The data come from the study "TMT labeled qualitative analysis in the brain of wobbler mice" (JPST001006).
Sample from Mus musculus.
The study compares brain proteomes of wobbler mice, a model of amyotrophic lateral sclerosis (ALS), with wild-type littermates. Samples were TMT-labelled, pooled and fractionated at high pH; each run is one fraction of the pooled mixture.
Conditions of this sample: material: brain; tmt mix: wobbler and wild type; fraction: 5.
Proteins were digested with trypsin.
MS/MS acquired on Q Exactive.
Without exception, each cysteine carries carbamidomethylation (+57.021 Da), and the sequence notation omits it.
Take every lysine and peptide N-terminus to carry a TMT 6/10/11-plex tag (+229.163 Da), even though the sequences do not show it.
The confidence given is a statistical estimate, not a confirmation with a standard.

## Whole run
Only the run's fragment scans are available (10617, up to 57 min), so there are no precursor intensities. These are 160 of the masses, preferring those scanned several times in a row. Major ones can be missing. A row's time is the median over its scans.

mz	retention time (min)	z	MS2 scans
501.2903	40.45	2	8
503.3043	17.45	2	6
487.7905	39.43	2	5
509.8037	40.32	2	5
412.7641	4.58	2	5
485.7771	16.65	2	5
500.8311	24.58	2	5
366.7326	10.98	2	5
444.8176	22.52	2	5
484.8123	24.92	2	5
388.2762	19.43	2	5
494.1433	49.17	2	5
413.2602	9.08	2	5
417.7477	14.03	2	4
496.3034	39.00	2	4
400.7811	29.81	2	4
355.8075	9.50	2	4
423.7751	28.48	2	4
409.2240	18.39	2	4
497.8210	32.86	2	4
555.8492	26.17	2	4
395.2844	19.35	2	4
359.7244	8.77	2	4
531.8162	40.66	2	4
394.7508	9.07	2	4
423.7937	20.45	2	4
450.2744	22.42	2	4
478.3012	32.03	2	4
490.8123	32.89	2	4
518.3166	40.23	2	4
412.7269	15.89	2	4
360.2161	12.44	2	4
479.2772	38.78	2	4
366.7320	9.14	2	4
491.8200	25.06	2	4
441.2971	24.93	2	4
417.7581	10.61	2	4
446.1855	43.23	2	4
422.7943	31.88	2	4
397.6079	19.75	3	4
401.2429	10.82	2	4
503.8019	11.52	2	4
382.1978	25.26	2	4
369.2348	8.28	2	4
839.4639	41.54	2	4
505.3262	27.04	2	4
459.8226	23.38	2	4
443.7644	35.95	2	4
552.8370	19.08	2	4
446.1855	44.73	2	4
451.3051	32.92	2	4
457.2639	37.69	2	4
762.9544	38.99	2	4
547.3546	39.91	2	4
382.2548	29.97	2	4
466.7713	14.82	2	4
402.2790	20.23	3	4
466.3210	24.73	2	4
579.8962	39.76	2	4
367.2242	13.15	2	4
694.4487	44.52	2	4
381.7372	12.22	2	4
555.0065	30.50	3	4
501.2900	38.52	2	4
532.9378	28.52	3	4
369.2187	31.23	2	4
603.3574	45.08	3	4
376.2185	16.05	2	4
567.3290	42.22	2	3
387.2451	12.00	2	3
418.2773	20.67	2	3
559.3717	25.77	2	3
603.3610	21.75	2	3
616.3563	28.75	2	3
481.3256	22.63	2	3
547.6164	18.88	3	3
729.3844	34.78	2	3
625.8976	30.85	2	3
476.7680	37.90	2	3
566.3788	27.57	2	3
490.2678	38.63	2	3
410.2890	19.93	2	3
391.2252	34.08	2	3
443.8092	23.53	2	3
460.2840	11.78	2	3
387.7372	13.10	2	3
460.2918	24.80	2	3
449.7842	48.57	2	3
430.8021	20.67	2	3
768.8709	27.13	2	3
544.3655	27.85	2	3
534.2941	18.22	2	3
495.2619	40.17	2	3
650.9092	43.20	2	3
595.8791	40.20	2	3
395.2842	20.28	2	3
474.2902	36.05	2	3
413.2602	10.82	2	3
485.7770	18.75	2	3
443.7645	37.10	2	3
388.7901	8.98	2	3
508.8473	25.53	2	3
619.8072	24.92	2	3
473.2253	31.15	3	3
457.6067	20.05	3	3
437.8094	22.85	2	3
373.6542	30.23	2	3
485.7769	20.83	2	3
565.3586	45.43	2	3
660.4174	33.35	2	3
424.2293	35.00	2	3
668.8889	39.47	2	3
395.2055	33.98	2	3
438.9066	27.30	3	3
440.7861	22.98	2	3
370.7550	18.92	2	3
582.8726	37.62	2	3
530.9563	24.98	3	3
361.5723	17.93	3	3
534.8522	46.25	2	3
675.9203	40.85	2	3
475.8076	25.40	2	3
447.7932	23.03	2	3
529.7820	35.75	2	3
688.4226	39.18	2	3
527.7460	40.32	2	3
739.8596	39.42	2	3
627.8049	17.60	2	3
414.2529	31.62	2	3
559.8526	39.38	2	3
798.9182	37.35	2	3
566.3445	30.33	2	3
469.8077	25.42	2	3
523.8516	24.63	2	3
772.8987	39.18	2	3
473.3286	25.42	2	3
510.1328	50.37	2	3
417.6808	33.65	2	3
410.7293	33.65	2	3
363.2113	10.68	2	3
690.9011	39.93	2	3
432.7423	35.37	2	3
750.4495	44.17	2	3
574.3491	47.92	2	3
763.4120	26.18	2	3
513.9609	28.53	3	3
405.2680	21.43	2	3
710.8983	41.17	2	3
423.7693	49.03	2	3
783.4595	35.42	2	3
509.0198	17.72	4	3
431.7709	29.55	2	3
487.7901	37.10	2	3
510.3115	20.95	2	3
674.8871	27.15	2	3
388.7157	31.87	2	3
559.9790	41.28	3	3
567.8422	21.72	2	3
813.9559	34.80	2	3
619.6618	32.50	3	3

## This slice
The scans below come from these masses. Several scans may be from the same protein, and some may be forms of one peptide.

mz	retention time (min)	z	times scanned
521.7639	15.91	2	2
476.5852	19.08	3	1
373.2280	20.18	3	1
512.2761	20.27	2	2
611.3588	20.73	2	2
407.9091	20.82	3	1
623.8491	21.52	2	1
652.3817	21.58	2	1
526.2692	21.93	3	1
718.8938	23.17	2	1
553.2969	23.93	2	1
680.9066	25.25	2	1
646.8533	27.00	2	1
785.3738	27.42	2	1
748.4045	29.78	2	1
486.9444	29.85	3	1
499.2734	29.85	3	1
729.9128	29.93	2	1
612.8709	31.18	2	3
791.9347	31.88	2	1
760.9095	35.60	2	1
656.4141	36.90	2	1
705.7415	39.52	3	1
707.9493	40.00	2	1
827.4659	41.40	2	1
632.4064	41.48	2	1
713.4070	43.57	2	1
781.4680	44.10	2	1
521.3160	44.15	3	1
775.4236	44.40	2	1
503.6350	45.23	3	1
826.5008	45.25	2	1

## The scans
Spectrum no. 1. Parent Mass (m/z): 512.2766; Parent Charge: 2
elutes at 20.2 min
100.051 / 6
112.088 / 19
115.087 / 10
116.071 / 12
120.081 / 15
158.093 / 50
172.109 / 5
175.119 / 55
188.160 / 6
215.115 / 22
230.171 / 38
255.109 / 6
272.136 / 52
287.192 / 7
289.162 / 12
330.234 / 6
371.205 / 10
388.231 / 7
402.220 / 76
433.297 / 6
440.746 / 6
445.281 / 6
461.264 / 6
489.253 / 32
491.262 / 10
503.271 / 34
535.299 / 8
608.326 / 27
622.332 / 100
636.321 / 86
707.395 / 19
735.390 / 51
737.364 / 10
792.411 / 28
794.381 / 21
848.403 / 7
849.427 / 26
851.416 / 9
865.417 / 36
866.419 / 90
Peak assignments:
175.12  y1 +R
289.16  y3 +GG
388.23  y4 +V
535.30  y5 +F
622.33  y6 +S
737.36  y7 +D
287.19  b1 +G
402.22  b2 +D
489.25  b3 +S
636.32  b4 +F
735.39  b5 +V
792.41  b6 +G
849.43  b7 +G
158.09  y1-NH3
215.12  y2-NH3
272.14  y3-NH3
371.21  y4-NH3
608.33  a4
707.40  a5
503.27  prec-H2O²⁺
112.09  imm. R-NH3
120.08  imm. F
230.17  whole tag
Potential peptides: {"GDSFVGGR": "very strong"}

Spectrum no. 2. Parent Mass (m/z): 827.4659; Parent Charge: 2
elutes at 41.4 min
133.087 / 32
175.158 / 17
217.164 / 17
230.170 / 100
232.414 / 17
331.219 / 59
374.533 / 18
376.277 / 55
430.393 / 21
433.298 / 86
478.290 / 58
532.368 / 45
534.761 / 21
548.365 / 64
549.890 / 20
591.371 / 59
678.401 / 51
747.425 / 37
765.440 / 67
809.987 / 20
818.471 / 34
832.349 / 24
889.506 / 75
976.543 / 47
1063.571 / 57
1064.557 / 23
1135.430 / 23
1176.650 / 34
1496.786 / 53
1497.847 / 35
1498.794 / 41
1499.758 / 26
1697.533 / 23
Peak assignments:
376.28  y1 +K
433.30  y2 +G
532.37  y3 +V
889.51  y6 +PME
976.54  y7 +S
1063.57  y8 +S
1176.65  y9 +L
331.22  b1 +T
478.29  b2 +F
591.37  b3 +L
678.40  b4 +S
765.44  b5 +S
747.43  b5-H2O
818.47  prec-H2O²⁺
230.17  whole tag
Potential peptides: {"TFLSSPMEVGK": "very strong"}

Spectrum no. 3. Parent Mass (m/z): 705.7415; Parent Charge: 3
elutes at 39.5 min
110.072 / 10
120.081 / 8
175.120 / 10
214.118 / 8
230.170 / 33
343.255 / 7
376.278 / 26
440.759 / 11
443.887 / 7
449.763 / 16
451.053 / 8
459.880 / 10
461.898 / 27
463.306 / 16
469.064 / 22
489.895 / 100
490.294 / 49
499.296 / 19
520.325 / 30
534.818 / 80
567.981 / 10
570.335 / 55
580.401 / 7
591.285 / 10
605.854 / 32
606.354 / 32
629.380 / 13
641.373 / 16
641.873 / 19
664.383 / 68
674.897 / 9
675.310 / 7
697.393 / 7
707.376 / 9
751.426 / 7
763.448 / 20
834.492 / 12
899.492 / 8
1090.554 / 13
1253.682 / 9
Peak assignments:
376.28  y1 +K
463.31  y2 +S
520.33  y3 +G
664.38  y5 +GS
763.45  y6 +V
834.49  y7 +A
567.98  y18³⁺
343.26  b1 +L
629.38  b5
214.12  AAA internal
230.17  whole tag
Potential peptides: {"LAGASPATVAAAAAVGSGSK": "strong"}

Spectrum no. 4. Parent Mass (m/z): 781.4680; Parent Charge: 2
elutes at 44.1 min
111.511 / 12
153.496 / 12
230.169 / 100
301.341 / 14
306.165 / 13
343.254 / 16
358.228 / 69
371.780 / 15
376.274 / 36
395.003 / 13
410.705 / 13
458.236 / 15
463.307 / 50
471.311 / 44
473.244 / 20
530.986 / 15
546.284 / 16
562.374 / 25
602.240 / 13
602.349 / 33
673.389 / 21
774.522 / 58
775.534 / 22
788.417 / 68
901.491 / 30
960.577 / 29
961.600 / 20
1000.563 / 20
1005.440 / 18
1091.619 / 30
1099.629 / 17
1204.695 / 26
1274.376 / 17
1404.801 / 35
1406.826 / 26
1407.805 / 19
Peak assignments:
376.27  y1 +K
463.31  y2 +S
562.37  y3 +V
774.52  y5 +LV
960.58  y7 +AD
1091.62  y8 +M
1204.70  y9 +L
358.23  b1 +Q
471.31  b2 +L
602.35  b3 +M
673.39  b4 +A
788.42  b5 +D
901.49  b6 +L
1000.56  b7 +V
1099.63  b8 +V
230.17  whole tag
Potential peptides: {"QLMADLVVSK": "very strong"}

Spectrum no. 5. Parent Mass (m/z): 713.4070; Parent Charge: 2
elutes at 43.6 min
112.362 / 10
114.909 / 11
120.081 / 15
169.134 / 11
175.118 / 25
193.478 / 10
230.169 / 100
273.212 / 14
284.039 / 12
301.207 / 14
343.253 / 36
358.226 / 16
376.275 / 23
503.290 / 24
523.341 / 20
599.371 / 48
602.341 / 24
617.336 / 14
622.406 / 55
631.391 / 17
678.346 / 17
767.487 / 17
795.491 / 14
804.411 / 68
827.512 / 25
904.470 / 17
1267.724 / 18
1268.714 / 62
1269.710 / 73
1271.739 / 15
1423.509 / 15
Peak assignments:
376.28  y1 +K
523.34  y2 +F
622.41  y3 +V
343.25  b1 +L
503.29  b2 +C
602.34  b3 +V
804.41  b5 +SD
120.08  imm. F
230.17  whole tag
Potential peptides: {"LCVSDVFK": "strong"}

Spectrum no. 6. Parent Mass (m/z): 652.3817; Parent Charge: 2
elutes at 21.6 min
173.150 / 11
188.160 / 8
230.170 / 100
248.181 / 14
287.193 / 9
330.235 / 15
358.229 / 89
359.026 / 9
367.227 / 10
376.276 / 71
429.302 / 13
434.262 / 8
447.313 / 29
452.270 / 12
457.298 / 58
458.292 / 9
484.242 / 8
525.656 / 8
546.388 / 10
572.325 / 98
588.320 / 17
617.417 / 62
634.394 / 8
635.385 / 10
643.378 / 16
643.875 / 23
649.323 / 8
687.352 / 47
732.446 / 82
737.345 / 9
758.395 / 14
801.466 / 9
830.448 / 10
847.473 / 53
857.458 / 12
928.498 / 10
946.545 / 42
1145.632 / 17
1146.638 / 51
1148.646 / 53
Peak assignments:
376.28  y1 +K
447.31  y2 +A
617.42  y4 +AV
732.45  y5 +D
847.47  y6 +N(deam)
946.55  y7 +V
358.23  b1 +Q
457.30  b2 +V
572.33  b3 +N(deam)
687.35  b4 +D
758.40  b5 +A
857.46  b6 +V
928.50  b7 +A
830.45  y6-NH3
330.24  a1
429.30  a2
643.38  prec-H2O²⁺
643.88  prec-NH3²⁺
230.17  whole tag
Potential peptides: {"QVN(deam)DAVAK": "very strong"}

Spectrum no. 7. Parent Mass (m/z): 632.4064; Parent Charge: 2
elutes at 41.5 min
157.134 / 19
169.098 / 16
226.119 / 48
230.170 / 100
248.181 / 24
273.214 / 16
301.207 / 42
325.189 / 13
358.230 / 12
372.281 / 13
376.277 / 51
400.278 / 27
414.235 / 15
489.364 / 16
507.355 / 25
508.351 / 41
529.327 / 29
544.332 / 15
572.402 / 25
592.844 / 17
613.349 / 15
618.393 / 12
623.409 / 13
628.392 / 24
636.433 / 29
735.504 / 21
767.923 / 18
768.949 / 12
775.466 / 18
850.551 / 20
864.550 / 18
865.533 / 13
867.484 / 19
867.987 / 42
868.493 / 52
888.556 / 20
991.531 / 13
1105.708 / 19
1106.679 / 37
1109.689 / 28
Peak assignments:
376.28  y1 +K
489.36  y2 +L
636.43  y3 +F
735.50  y4 +V
864.55  y5 +E
301.21  b1 +A
400.28  b2 +V
529.33  b3 +E
628.39  b4 +V
775.47  b5 +F
888.56  b6 +L
273.21  a1
372.28  a2
623.41  prec-H2O²⁺
230.17  whole tag
Potential peptides: {"AVEVFLK": "very strong"}

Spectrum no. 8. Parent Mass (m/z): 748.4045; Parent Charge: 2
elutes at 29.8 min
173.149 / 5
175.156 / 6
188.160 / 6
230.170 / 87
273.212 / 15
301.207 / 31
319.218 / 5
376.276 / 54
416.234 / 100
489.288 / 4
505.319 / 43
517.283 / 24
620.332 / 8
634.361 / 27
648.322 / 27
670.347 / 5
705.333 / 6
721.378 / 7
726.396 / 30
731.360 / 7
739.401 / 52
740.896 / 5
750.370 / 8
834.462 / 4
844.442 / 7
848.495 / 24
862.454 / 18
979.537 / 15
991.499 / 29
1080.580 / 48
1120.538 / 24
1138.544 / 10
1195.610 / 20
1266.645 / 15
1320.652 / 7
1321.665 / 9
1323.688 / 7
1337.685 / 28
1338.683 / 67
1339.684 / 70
Peak assignments:
376.28  y1 +K
505.32  y2 +E
634.36  y3 +E
848.50  y5 +TL
979.54  y6 +M
1080.58  y7 +T
1195.61  y8 +D
301.21  b1 +A
416.23  b2 +D
517.28  b3 +T
648.32  b4 +M
862.45  b6 +TL
991.50  b7 +E
1120.54  b8 +E
731.36  b5-H2O
844.44  b6-H2O
273.21  a1
489.29  a3
620.33  a4
834.46  a6
739.40  prec-H2O²⁺
230.17  whole tag
Potential peptides: {"ADTMTLEEK": "very strong"}

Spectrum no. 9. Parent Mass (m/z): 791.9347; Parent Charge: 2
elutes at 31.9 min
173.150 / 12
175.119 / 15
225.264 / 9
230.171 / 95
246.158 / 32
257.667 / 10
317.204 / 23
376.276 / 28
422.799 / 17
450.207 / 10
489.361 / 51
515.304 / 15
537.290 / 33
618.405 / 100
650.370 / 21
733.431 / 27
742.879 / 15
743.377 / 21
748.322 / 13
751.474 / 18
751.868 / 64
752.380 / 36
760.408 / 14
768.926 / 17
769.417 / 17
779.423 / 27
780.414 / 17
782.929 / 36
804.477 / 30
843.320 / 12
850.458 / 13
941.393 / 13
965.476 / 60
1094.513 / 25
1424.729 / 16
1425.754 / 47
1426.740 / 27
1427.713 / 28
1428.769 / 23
Peak assignments:
376.28  y1 +K
489.36  y2 +L
618.41  y3 +E
733.43  y4 +N(deam)
804.48  y5 +A
317.20  b1 +S
537.29  b3 +GY
650.37  b4 +I
779.42  b5 +E
850.46  b6 +A
965.48  b7 +N(deam)
1094.51  b8 +E
782.93  prec-H2O²⁺
230.17  whole tag
Potential peptides: {"SGYIEAN(deam)ELK": "very strong"}

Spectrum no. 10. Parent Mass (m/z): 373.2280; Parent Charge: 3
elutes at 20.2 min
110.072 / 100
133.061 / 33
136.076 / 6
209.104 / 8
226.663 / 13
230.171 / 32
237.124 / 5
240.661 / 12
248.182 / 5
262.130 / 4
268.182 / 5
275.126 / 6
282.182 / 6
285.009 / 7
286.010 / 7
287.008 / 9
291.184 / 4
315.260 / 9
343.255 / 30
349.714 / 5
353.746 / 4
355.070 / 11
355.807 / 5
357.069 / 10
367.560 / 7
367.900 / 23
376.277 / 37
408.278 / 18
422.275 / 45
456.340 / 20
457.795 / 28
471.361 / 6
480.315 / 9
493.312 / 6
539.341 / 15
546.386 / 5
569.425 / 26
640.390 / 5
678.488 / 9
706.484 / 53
Peak assignments:
133.06  y1 +N
343.26  b1 +I
456.34  b2 +L
569.43  b3 +L
706.48  b4 +H
353.75  b4²⁺
422.28  b5²⁺ +H
457.80  b6²⁺ +A
493.31  b7²⁺ +A
315.26  a1
678.49  a4
209.10  HA internal
275.13  HH internal
110.07  imm. H
230.17  whole tag
Potential peptides: {"ILLHHAAN": "very strong"}

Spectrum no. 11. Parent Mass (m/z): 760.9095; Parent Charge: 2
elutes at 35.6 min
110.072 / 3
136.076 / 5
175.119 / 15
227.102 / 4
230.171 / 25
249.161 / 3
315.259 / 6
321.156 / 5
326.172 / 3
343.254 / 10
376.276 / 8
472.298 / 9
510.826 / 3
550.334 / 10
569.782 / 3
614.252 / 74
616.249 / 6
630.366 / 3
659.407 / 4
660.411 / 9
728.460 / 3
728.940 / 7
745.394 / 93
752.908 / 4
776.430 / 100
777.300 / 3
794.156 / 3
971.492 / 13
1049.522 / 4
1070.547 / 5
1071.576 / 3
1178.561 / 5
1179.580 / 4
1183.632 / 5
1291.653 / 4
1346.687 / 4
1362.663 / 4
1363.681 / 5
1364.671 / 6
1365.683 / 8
Peak assignments:
175.12  y1 +R
550.33  y4 +VLY
776.43  y6 +PE
1049.52  y9 +GTD
1178.56  y10 +E
343.25  b1 +L
472.30  b2 +E
630.37  b4 +GT
745.39  b5 +D
971.49  b7 +PE
1070.55  b8 +V
1183.63  b9 +L
1346.69  b10 +Y
321.16  y2-NH3
315.26  a1
227.10  PE internal
326.17  PEV internal
136.08  imm. Y
230.17  whole tag
Potential peptides: {"LEGTDPEVLYR": "very strong"}

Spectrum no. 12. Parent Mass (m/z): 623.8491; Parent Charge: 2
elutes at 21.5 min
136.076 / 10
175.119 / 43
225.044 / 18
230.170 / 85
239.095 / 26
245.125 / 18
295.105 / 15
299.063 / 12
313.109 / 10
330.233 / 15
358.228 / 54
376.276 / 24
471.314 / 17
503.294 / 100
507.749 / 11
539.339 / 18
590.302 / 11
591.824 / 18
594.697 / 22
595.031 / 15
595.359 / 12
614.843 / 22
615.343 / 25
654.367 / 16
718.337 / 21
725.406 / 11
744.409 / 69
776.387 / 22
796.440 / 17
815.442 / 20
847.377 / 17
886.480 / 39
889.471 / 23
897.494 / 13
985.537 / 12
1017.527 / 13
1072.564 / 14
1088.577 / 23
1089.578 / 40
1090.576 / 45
Peak assignments:
175.12  y1 +R
503.29  y5
776.39  y8 +SAD
889.47  y9 +L
358.23  b1 +Q
471.31  b2 +L
744.41  b5 +SAD
815.44  b6 +A
886.48  b7 +A
985.54  b8 +V
1072.56  b9 +S
245.13  y2-NH3
330.23  a1
614.84  prec-H2O²⁺
615.34  prec-NH3²⁺
230.17  whole tag
Potential peptides: {"QLSADAAVSR": "very strong"}

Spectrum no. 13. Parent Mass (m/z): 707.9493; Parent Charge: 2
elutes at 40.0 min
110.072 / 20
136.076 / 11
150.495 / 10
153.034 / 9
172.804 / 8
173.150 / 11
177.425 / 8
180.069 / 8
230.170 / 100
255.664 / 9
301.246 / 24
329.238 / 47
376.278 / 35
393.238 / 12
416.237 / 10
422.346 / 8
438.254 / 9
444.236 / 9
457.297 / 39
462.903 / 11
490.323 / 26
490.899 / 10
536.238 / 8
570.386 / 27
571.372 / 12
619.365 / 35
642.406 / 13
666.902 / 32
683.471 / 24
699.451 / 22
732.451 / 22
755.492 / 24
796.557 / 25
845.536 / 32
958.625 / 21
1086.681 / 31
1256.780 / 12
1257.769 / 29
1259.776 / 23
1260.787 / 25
Peak assignments:
376.28  y1 +K
490.32  y2 +N
619.37  y3 +E
732.45  y4 +I
845.54  y5 +L
958.63  y6 +I
1086.68  y7 +Q
329.24  b1 +V
457.30  b2 +Q
570.39  b3 +I
683.47  b4 +L
796.56  b5 +I
301.25  a1
699.45  prec-NH3²⁺
230.17  whole tag
Potential peptides: {"VQILIENK": "strong", "VQILLENK": "very weak"}

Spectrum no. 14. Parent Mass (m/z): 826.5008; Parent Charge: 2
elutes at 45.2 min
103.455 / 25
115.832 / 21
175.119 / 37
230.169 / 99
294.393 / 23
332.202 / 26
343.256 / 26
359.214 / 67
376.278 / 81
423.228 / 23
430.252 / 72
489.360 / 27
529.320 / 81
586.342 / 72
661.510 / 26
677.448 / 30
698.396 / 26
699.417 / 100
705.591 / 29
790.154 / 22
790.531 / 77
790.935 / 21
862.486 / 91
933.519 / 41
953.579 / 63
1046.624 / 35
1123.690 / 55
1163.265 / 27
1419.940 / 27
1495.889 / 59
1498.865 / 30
Peak assignments:
376.28  y1 +K
489.36  y2 +L
677.45  y4 +ST
790.53  y5 +I
953.58  y6 +Y
1123.69  y8 +GI
359.21  b1 +E
430.25  b2 +A
529.32  b3 +V
586.34  b4 +G
699.42  b5 +I
862.49  b6 +Y
230.17  whole tag
Potential peptides: {"EAVGIYISTLK": "very strong"}

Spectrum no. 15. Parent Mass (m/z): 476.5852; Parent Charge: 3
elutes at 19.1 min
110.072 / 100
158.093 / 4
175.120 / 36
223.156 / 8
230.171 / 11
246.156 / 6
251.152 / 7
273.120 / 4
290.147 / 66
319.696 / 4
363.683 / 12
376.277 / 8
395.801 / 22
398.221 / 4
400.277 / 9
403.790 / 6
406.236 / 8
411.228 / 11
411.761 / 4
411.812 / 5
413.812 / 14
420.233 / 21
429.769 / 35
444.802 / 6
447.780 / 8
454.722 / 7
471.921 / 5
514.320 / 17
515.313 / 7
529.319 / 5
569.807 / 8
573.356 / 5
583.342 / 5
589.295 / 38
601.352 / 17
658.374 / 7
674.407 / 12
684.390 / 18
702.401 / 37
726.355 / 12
Peak assignments:
175.12  y1 +R
290.15  y2 +D
589.30  y5 +IAD
726.36  y6 +H
363.68  y6²⁺
400.28  b2 +GL
514.32  b3 +N
601.35  b4 +S
702.40  b5 +T
420.23  b6²⁺ +H
569.81  b9²⁺ +IAD
158.09  y1-NH3
273.12  y2-NH3
583.34  b4-H2O
684.39  b5-H2O
411.23  b6-H2O²⁺
573.36  a4
674.41  a5
223.16  HI-CO internal
251.15  HI internal
110.07  imm. H
230.17  whole tag
Potential peptides: {"GLNSTHIADDR": "very strong"}

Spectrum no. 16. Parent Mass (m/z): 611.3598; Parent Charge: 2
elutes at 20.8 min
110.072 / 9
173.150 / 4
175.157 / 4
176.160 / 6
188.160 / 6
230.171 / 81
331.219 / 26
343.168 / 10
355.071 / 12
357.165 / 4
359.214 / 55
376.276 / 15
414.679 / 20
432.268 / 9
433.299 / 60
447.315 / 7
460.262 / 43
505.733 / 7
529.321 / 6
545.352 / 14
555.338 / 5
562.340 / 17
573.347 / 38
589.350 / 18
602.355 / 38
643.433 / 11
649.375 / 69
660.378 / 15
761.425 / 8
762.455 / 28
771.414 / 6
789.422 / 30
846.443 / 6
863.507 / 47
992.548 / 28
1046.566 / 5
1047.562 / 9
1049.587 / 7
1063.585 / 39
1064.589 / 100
Peak assignments:
376.28  y1 +K
433.30  y2 +G
562.34  y3 +E
649.38  y4 +S
762.46  y5 +I
863.51  y6 +T
359.21  b1 +E
460.26  b2 +T
573.35  b3 +I
660.38  b4 +S
789.42  b5 +E
846.44  b6 +G
555.34  b3-H2O
771.41  b5-H2O
331.22  a1
432.27  a2
545.35  a3
761.43  a5
602.36  prec-H2O²⁺
230.17  whole tag
Potential peptides: {"ETISEGK": "very strong"}

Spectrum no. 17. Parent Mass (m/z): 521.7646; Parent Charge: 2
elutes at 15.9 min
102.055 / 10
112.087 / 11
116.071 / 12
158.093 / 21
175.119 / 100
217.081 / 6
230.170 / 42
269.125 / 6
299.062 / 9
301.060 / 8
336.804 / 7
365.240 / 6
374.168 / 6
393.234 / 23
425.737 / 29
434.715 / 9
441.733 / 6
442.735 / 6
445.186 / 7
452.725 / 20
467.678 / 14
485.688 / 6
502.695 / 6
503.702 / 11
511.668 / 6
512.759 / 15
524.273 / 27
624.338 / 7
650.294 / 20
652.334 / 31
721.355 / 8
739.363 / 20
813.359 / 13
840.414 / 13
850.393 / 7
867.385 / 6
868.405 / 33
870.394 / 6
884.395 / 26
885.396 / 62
Peak assignments: -
Potential peptides: no peptide assigned

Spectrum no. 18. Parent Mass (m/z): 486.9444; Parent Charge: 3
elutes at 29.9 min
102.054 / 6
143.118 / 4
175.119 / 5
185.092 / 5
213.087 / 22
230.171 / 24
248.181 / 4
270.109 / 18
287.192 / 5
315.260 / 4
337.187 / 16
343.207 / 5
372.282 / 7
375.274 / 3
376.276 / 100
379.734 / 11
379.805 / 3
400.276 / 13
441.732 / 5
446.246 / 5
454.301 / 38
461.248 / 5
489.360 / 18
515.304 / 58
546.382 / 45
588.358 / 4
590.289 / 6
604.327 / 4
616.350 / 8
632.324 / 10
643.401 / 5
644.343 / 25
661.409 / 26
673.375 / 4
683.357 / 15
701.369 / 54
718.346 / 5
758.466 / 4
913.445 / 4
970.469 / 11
Peak assignments:
376.28  y1 +K
489.36  y2 +L
546.38  y3 +G
661.41  y4 +D
758.47  y5 +P
379.73  y5²⁺
287.19  b1 +G
400.28  b2 +I
515.30  b3 +D
644.34  b4 +E
701.37  b5 +G
913.45  b7 +PD
970.47  b8 +G
643.40  y4-H2O
683.36  b5-H2O
372.28  a2
616.35  a4
673.38  a5
185.09  PD-CO internal
213.09  PD internal
270.11  GPD internal
102.05  imm. E
230.17  whole tag
Potential peptides: {"GIDEGPDGLK": "very strong"}

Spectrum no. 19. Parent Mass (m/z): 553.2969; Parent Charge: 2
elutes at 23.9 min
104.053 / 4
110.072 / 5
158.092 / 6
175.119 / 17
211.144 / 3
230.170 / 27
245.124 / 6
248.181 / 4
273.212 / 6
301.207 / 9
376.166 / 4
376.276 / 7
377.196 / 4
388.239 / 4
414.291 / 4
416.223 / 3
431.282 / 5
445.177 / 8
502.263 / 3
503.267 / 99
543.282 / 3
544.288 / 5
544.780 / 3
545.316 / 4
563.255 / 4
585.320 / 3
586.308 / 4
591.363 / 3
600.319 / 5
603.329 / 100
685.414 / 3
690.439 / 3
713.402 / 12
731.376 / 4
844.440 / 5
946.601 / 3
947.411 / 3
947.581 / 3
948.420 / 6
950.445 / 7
Peak assignments:
175.12  y1 +R
603.33  y5
301.21  b1 +A
388.24  b2 +S
503.27  b3 +D
600.32  b4 +P
713.40  b5 +L
844.44  b6 +M
158.09  y1-NH3
245.12  y2-NH3
376.17  y3-NH3
585.32  y5-H2O
273.21  a1
544.29  prec-H2O²⁺
544.78  prec-NH3²⁺
211.14  PL internal
104.05  imm. M
230.17  whole tag
Potential peptides: {"ASDPLMSR": "very strong"}

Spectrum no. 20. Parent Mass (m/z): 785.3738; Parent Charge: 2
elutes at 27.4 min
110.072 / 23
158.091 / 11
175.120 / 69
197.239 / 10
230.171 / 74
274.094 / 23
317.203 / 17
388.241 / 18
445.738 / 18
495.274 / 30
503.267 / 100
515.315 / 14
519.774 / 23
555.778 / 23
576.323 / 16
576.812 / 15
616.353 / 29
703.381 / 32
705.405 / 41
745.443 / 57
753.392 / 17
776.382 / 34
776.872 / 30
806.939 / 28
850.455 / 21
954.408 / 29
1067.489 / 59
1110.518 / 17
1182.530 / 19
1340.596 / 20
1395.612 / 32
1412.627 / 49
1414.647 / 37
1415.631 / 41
Peak assignments:
175.12  y1 +R
954.41  y7
1067.49  y8 +L
1182.53  y9 +D
317.20  b1 +S
388.24  b2 +A
503.27  b3 +D
616.35  b4 +L
703.38  b5 +S
850.46  b6 +F
158.09  y1-NH3
776.38  prec-H2O²⁺
776.87  prec-NH3²⁺
230.17  whole tag
Potential peptides: {"SADLSFCQQER": "very strong"}

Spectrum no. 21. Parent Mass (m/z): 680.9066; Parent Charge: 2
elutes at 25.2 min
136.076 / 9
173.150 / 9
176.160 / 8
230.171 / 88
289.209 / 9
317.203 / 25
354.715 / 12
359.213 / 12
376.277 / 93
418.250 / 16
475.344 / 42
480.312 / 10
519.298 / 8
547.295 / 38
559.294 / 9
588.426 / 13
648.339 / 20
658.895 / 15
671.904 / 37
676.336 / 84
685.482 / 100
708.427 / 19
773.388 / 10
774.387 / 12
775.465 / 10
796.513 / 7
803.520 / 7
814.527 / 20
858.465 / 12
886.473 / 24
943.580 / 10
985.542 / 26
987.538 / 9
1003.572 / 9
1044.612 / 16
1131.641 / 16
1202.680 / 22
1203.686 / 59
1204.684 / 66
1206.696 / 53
Peak assignments:
376.28  y1 +K
475.34  y2 +V
588.43  y3 +I
685.48  y4 +P
814.53  y5 +E
1044.61  y7 +TE
317.20  b1 +S
418.25  b2 +T
547.30  b3 +E
676.34  b4 +E
773.39  b5 +P
886.47  b6 +I
985.54  b7 +V
796.51  y5-H2O
289.21  a1
519.30  a3
648.34  a4
671.90  prec-H2O²⁺
230.17  whole tag
Potential peptides: {"STEEPIVK": "very strong"}

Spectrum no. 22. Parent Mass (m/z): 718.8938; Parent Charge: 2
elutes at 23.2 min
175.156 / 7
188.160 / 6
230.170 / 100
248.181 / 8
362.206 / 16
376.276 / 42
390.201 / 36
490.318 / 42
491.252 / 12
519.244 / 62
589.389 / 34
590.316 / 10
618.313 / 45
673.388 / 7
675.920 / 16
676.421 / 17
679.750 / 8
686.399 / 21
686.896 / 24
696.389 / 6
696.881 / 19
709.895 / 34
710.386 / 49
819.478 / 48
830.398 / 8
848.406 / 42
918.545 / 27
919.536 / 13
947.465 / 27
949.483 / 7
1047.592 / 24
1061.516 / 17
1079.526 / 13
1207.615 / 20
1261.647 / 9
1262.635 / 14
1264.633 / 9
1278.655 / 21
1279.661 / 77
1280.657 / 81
Peak assignments:
376.28  y1 +K
490.32  y2 +N
589.39  y3 +V
819.48  y5 +TE
918.55  y6 +V
1047.59  y7 +E
390.20  b1 +C
519.24  b2 +E
618.31  b3 +V
848.41  b5 +TE
947.47  b6 +V
1061.52  b7 +N
830.40  b5-H2O
362.21  a1
491.25  a2
590.32  a3
709.90  prec-H2O²⁺
710.39  prec-NH3²⁺
230.17  whole tag
Potential peptides: {"CEVTEVNK": "very strong"}

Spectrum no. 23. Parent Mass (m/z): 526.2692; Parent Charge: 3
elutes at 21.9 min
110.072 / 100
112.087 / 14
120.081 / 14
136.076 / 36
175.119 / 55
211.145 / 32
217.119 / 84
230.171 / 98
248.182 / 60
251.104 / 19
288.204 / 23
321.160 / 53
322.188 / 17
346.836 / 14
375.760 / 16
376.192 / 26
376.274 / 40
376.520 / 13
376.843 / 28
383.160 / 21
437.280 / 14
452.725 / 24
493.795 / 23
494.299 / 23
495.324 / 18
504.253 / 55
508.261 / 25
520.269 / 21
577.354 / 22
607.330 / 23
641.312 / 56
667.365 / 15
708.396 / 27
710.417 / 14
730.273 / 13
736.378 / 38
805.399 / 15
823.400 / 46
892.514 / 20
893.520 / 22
Peak assignments:
175.12  y1 +R
376.19  y3 +NS
504.25  y4 +Q
641.31  y5 +H
321.16  y5²⁺
508.26  b2 +DY
607.33  b3 +V
736.38  b4 +E
823.40  b5 +S
805.40  b5-H2O
520.27  prec-H2O³⁺
110.07  imm. H
112.09  imm. R-NH3
136.08  imm. Y
230.17  whole tag
Potential peptides: {"DYVESLHQNSR": "very strong"}

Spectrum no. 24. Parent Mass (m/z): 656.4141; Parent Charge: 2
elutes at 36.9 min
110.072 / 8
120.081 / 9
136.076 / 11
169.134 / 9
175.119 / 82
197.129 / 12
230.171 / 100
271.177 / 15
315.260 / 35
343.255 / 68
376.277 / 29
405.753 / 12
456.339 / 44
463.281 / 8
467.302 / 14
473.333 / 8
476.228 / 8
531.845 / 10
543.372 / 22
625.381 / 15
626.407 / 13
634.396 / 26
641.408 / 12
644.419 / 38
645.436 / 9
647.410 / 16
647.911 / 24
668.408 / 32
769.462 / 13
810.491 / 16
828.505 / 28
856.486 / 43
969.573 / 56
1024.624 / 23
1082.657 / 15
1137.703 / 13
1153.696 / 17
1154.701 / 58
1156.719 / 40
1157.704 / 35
Peak assignments:
175.12  y1 +R
668.41  y6
769.46  y7 +T
856.49  y8 +S
969.57  y9 +L
343.26  b1 +L
456.34  b2 +L
543.37  b3 +S
644.42  b4 +T
828.51  b6 +PS
1024.62  b8 +PV
1137.70  b9 +I
271.18  y2-NH3
467.30  y4-NH3
626.41  b4-H2O
810.49  b6-H2O
315.26  a1
647.41  prec-H2O²⁺
169.13  PV-CO internal
197.13  PV internal
230.17  whole tag
647.91  prec-H2O²⁺ 13C
Potential peptides: {"LLSTPSPVIR": "very strong"}

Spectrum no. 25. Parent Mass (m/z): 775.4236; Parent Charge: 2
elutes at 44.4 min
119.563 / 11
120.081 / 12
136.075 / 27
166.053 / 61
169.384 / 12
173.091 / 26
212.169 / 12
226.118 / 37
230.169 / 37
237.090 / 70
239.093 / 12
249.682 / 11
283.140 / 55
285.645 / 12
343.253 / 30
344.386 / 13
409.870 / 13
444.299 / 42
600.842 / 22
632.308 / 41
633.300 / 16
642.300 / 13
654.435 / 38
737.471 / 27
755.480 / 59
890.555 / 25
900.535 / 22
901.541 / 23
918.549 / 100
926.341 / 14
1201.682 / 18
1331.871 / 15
Peak assignments:
166.05  y1 +M(ox)
237.09  y2 +A
632.31  y6
343.25  b1 +L
444.30  b2 +T
654.44  b4 +PI
755.48  b5 +T
918.55  b6 +Y
173.09  y2-CH4SO
737.47  b5-H2O
900.54  b6-H2O
890.56  a6
226.12  PQ internal
283.14  PQG internal
136.08  imm. Y
230.17  whole tag
901.54  b6-H2O 13C
Potential peptides: {"LTPITYPQGLAM(ox)": "very strong"}

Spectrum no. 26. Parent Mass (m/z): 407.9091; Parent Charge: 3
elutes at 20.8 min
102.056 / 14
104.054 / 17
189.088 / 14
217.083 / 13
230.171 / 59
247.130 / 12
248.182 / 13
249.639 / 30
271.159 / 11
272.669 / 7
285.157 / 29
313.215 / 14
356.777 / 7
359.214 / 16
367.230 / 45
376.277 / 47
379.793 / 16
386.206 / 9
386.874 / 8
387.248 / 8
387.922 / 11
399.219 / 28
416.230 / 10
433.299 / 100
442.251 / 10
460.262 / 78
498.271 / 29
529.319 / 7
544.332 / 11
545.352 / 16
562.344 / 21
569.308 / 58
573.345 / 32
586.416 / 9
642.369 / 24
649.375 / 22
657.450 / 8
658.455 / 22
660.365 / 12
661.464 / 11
The same neutral mass as scan 16, at another charge and at about the same time. Recurring here: that scan's b1, b2, b3, y1, y2, y3 and y4.
Peak assignments:
376.28  y1 +K
433.30  y2 +G
562.34  y3 +E
649.38  y4 +S
359.21  b1 +E
460.26  b2 +T
573.35  b3 +I
544.33  y3-H2O
272.67  y3-H2O²⁺
442.25  b2-H2O
642.37  b4-H2O
545.35  a3
189.09  SE-CO internal
217.08  SE internal
102.06  imm. E
230.17  whole tag
Potential peptides: {"ETISEGK": "very strong"}

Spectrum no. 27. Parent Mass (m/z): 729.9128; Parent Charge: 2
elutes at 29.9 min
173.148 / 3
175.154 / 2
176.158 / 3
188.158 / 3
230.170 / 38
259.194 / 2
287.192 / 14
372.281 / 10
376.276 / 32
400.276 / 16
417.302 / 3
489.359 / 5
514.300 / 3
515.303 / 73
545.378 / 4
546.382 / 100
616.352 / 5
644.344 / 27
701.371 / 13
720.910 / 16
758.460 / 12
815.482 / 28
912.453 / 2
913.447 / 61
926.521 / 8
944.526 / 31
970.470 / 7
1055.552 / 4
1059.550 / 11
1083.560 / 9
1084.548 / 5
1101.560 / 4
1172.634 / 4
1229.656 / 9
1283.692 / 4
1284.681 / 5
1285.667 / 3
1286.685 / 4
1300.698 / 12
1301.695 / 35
The same neutral mass as scan 18, at another charge and at about the same time. The peaks in common include that scan's b4, b5, b7, b8, y1, y2, y3 and y5.
Peak assignments:
376.28  y1 +K
489.36  y2 +L
546.38  y3 +G
758.46  y5 +PD
815.48  y6 +G
944.53  y7 +E
1059.55  y8 +D
1172.63  y9 +I
287.19  b1 +G
400.28  b2 +I
515.30  b3 +D
644.34  b4 +E
701.37  b5 +G
913.45  b7 +PD
970.47  b8 +G
1083.56  b9 +L
926.52  y7-H2O
259.19  a1
372.28  a2
616.35  a4
1055.55  a9
720.91  prec-H2O²⁺
230.17  whole tag
Potential peptides: {"GIDEGPDGLK": "very strong"}

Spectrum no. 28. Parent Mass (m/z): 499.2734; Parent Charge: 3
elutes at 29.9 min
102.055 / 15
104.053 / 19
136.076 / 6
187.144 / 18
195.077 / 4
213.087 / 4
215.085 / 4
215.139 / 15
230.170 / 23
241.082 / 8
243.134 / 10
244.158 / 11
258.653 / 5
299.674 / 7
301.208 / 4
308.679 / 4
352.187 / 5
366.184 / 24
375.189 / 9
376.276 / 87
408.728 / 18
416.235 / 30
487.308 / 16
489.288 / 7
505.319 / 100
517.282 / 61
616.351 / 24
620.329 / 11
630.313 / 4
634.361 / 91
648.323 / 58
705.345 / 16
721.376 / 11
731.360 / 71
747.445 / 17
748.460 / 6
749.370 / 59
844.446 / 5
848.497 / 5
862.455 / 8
Same neutral mass as scan 8, at another charge and at about the same time. Recurring here: that scan's b2, b3, b4, b6, y1, y2, y3 and y5.
Peak assignments:
376.28  y1 +K
505.32  y2 +E
634.36  y3 +E
747.45  y4 +L
848.50  y5 +T
301.21  b1 +A
416.24  b2 +D
517.28  b3 +T
648.32  b4 +M
749.37  b5 +T
862.46  b6 +L
487.31  y2-H2O
244.16  y2-H2O²⁺
616.35  y3-H2O
308.68  y3-H2O²⁺
630.31  b4-H2O
731.36  b5-H2O
844.45  b6-H2O
489.29  a3
620.33  a4
721.38  a5
187.14  TL-CO internal
215.14  TL internal
243.13  LE internal
102.06  imm. E
104.05  imm. M
230.17  whole tag
Potential peptides: {"ADTMTLEEK": "very strong"}

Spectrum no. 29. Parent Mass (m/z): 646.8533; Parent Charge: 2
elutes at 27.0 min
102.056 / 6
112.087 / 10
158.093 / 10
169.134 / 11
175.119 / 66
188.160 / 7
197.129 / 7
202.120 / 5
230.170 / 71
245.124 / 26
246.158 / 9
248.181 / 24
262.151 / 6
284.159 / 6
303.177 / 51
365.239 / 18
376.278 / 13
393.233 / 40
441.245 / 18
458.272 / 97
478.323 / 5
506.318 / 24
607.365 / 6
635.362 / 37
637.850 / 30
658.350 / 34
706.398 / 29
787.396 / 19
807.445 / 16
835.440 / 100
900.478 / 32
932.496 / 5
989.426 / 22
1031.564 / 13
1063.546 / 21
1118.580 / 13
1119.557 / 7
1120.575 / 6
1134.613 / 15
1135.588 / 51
Peak assignments:
175.12  y1 +R
262.15  y2 +S
458.27  y4 +PV
658.35  y6 +AE
787.40  y7 +E
900.48  y8 +L
393.23  b1 +Y
506.32  b2 +L
635.36  b3 +E
706.40  b4 +A
835.44  b5 +E
932.50  b6 +P
1031.56  b7 +V
158.09  y1-NH3
245.12  y2-NH3
441.25  y4-NH3
365.24  a1
478.32  a2
607.37  a3
807.45  a5
637.85  prec-H2O²⁺
169.13  PV-CO internal
197.13  PV internal
284.16  PVS internal
102.06  imm. E
112.09  imm. R-NH3
230.17  whole tag
Potential peptides: {"YLEAEPVSR": "very strong"}

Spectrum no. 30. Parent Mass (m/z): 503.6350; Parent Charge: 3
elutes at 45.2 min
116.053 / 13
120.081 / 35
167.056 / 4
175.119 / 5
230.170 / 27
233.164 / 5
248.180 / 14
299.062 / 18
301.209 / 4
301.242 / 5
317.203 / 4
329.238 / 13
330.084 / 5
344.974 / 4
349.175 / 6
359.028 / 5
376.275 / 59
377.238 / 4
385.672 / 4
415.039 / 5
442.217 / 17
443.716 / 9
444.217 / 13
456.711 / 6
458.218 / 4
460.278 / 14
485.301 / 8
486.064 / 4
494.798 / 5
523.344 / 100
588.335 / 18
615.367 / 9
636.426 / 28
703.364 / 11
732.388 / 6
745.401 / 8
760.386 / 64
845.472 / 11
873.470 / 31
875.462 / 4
Peak assignments:
376.28  y1 +K
523.34  y2 +F
636.43  y3 +L
329.24  b1 +V
460.28  b2 +M
588.34  b3 +Q
703.36  b4 +N(deam)
760.39  b5 +G
873.47  b6 +L
301.24  a1
732.39  a5
845.47  a6
120.08  imm. F
230.17  whole tag
Potential peptides: {"VMQN(deam)GLLFK": "very strong"}

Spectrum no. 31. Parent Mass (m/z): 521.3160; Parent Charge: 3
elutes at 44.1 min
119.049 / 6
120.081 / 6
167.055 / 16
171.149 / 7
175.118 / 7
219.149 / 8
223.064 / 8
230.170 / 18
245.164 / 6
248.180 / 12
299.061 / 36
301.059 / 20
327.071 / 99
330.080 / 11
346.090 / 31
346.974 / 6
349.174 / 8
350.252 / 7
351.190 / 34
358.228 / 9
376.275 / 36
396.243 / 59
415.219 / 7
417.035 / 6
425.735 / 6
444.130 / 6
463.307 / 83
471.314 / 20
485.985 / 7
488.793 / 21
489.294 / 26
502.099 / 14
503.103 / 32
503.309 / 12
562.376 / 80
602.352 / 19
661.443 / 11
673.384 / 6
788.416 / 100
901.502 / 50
Same neutral mass as scan 4, at another charge and at about the same time. Shared peaks include scan 4's b2, b3, b4, b5, b6, y1, y2 and y3.
Peak assignments:
376.28  y1 +K
463.31  y2 +S
562.38  y3 +V
661.44  y4 +V
358.23  b1 +Q
471.31  b2 +L
602.35  b3 +M
673.38  b4 +A
788.42  b5 +D
901.50  b6 +L
230.17  whole tag
Potential peptides: {"QLMADLVVSK": "very strong"}

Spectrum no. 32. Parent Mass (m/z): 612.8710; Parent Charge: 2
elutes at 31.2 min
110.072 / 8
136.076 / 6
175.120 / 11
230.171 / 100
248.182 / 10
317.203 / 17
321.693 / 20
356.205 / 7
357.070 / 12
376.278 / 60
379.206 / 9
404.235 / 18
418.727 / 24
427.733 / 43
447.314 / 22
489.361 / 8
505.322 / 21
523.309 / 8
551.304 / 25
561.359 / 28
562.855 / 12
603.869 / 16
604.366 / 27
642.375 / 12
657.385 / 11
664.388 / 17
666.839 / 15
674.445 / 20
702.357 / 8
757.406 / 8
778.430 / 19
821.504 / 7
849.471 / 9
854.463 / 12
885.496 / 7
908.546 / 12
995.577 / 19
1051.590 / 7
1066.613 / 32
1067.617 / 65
Peak assignments:
376.28  y1 +K
447.31  y2 +A
561.36  y3 +N
674.45  y4 +L
821.50  y5 +F
908.55  y6 +S
317.20  b1 +S
404.24  b2 +S
551.30  b3 +F
664.39  b4 +L
778.43  b5 +N
849.47  b6 +A
523.31  a3
603.87  prec-H2O²⁺
604.37  prec-NH3²⁺
230.17  whole tag
Potential peptides: {"SSFLNAK": "very strong"}

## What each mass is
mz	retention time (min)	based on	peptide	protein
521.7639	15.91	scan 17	not assigned	-
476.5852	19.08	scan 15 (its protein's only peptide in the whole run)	GLNSTHIADDR	Letmd1 (rests on one peptide)
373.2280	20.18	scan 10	ILLHHAAN	Aldh5a1
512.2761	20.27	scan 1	GDSFVGGR	Aldh5a1
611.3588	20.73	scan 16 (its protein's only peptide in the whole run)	ETISEGK	Mog (rests on one peptide)
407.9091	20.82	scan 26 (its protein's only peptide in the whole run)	ETISEGK	Mog (rests on one peptide)
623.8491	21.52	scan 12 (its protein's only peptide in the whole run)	QLSADAAVSR	Elfn2 (rests on one peptide)
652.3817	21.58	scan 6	QVN(deam)DAVAK	Aldh5a1
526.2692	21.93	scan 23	DYVESLHQNSR	Sgsm1
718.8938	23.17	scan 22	CEVTEVNK	Ahsa1
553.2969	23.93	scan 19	ASDPLMSR	Rapgef2
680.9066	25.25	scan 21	STEEPIVK	Cul3
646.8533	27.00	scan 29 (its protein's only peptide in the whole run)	YLEAEPVSR	Erg28 (rests on one peptide)
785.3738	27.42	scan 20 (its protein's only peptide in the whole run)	SADLSFCQQER	Thsd7a (rests on one peptide)
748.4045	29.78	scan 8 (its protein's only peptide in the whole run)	ADTMTLEEK	Septin3 (rests on one peptide)
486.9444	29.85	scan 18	GIDEGPDGLK	Gpd1l
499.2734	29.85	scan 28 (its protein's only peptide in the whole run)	ADTMTLEEK	Septin3 (rests on one peptide)
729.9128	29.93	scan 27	GIDEGPDGLK	Gpd1l
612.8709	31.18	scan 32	SSFLNAK	Rapgef2
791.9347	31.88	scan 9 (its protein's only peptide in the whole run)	SGYIEAN(deam)ELK	Calb2 (rests on one peptide)
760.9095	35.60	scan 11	LEGTDPEVLYR	Hectd3
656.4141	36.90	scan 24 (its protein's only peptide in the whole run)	LLSTPSPVIR	Iqcb1 (rests on one peptide)
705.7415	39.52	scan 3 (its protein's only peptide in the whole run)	LAGASPATVAAAAAVGSGSK	Flii (rests on one peptide)
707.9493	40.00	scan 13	VQILIENK	Sgsm1
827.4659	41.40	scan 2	TFLSSPMEVGK	Rapgef2
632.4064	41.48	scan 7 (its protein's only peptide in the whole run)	AVEVFLK	Kndc1 (rests on one peptide)
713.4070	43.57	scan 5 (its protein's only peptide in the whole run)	LCVSDVFK	Hbs1l (rests on one peptide)
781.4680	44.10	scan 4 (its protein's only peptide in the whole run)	QLMADLVVSK	Syn3 (rests on one peptide)
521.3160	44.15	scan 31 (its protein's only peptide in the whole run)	QLMADLVVSK	Syn3 (rests on one peptide)
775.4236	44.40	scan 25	LTPITYPQGLAM(ox)	Rac1
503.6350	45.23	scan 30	VMQN(deam)GLLFK	Gpd1l
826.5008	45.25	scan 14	EAVGIYISTLK	Ahsa1

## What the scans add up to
- Scans 1, 6 and 10: 3 peptides of Succinate-semialdehyde dehydrogenase, mitochondrial (Aldh5a1, Q8BWF0). These scans cover residues 49-56, 279-286 and 383-390 of its 523 residues.
- Scans 2, 19 and 32: 3 peptides of Rap guanine nucleotide exchange factor 2 (Rapgef2, Q8CHG7). These scans cover residues 97-104, 304-314 and 959-965 of its 1496 residues.
- Scans 13 and 23: 2 peptides of Small G protein signaling modulator 1 (Sgsm1, B2RQR5). These scans cover residues 243-253 and 1086-1093 of its 1093 residues.
- Scans 14 and 22: 2 peptides of Activator of 90 kDa heat shock protein ATPase homolog 1 (Ahsa1, Q8BK64). These scans cover residues 56-63 and 146-156 of its 338 residues.
- Scans 18, 27 and 30: 2 peptides of Glycerol-3-phosphate dehydrogenase 1-like protein (Gpd1l, Q3ULJ0). These scans cover residues 123-132 and 172-180 of its 351 residues.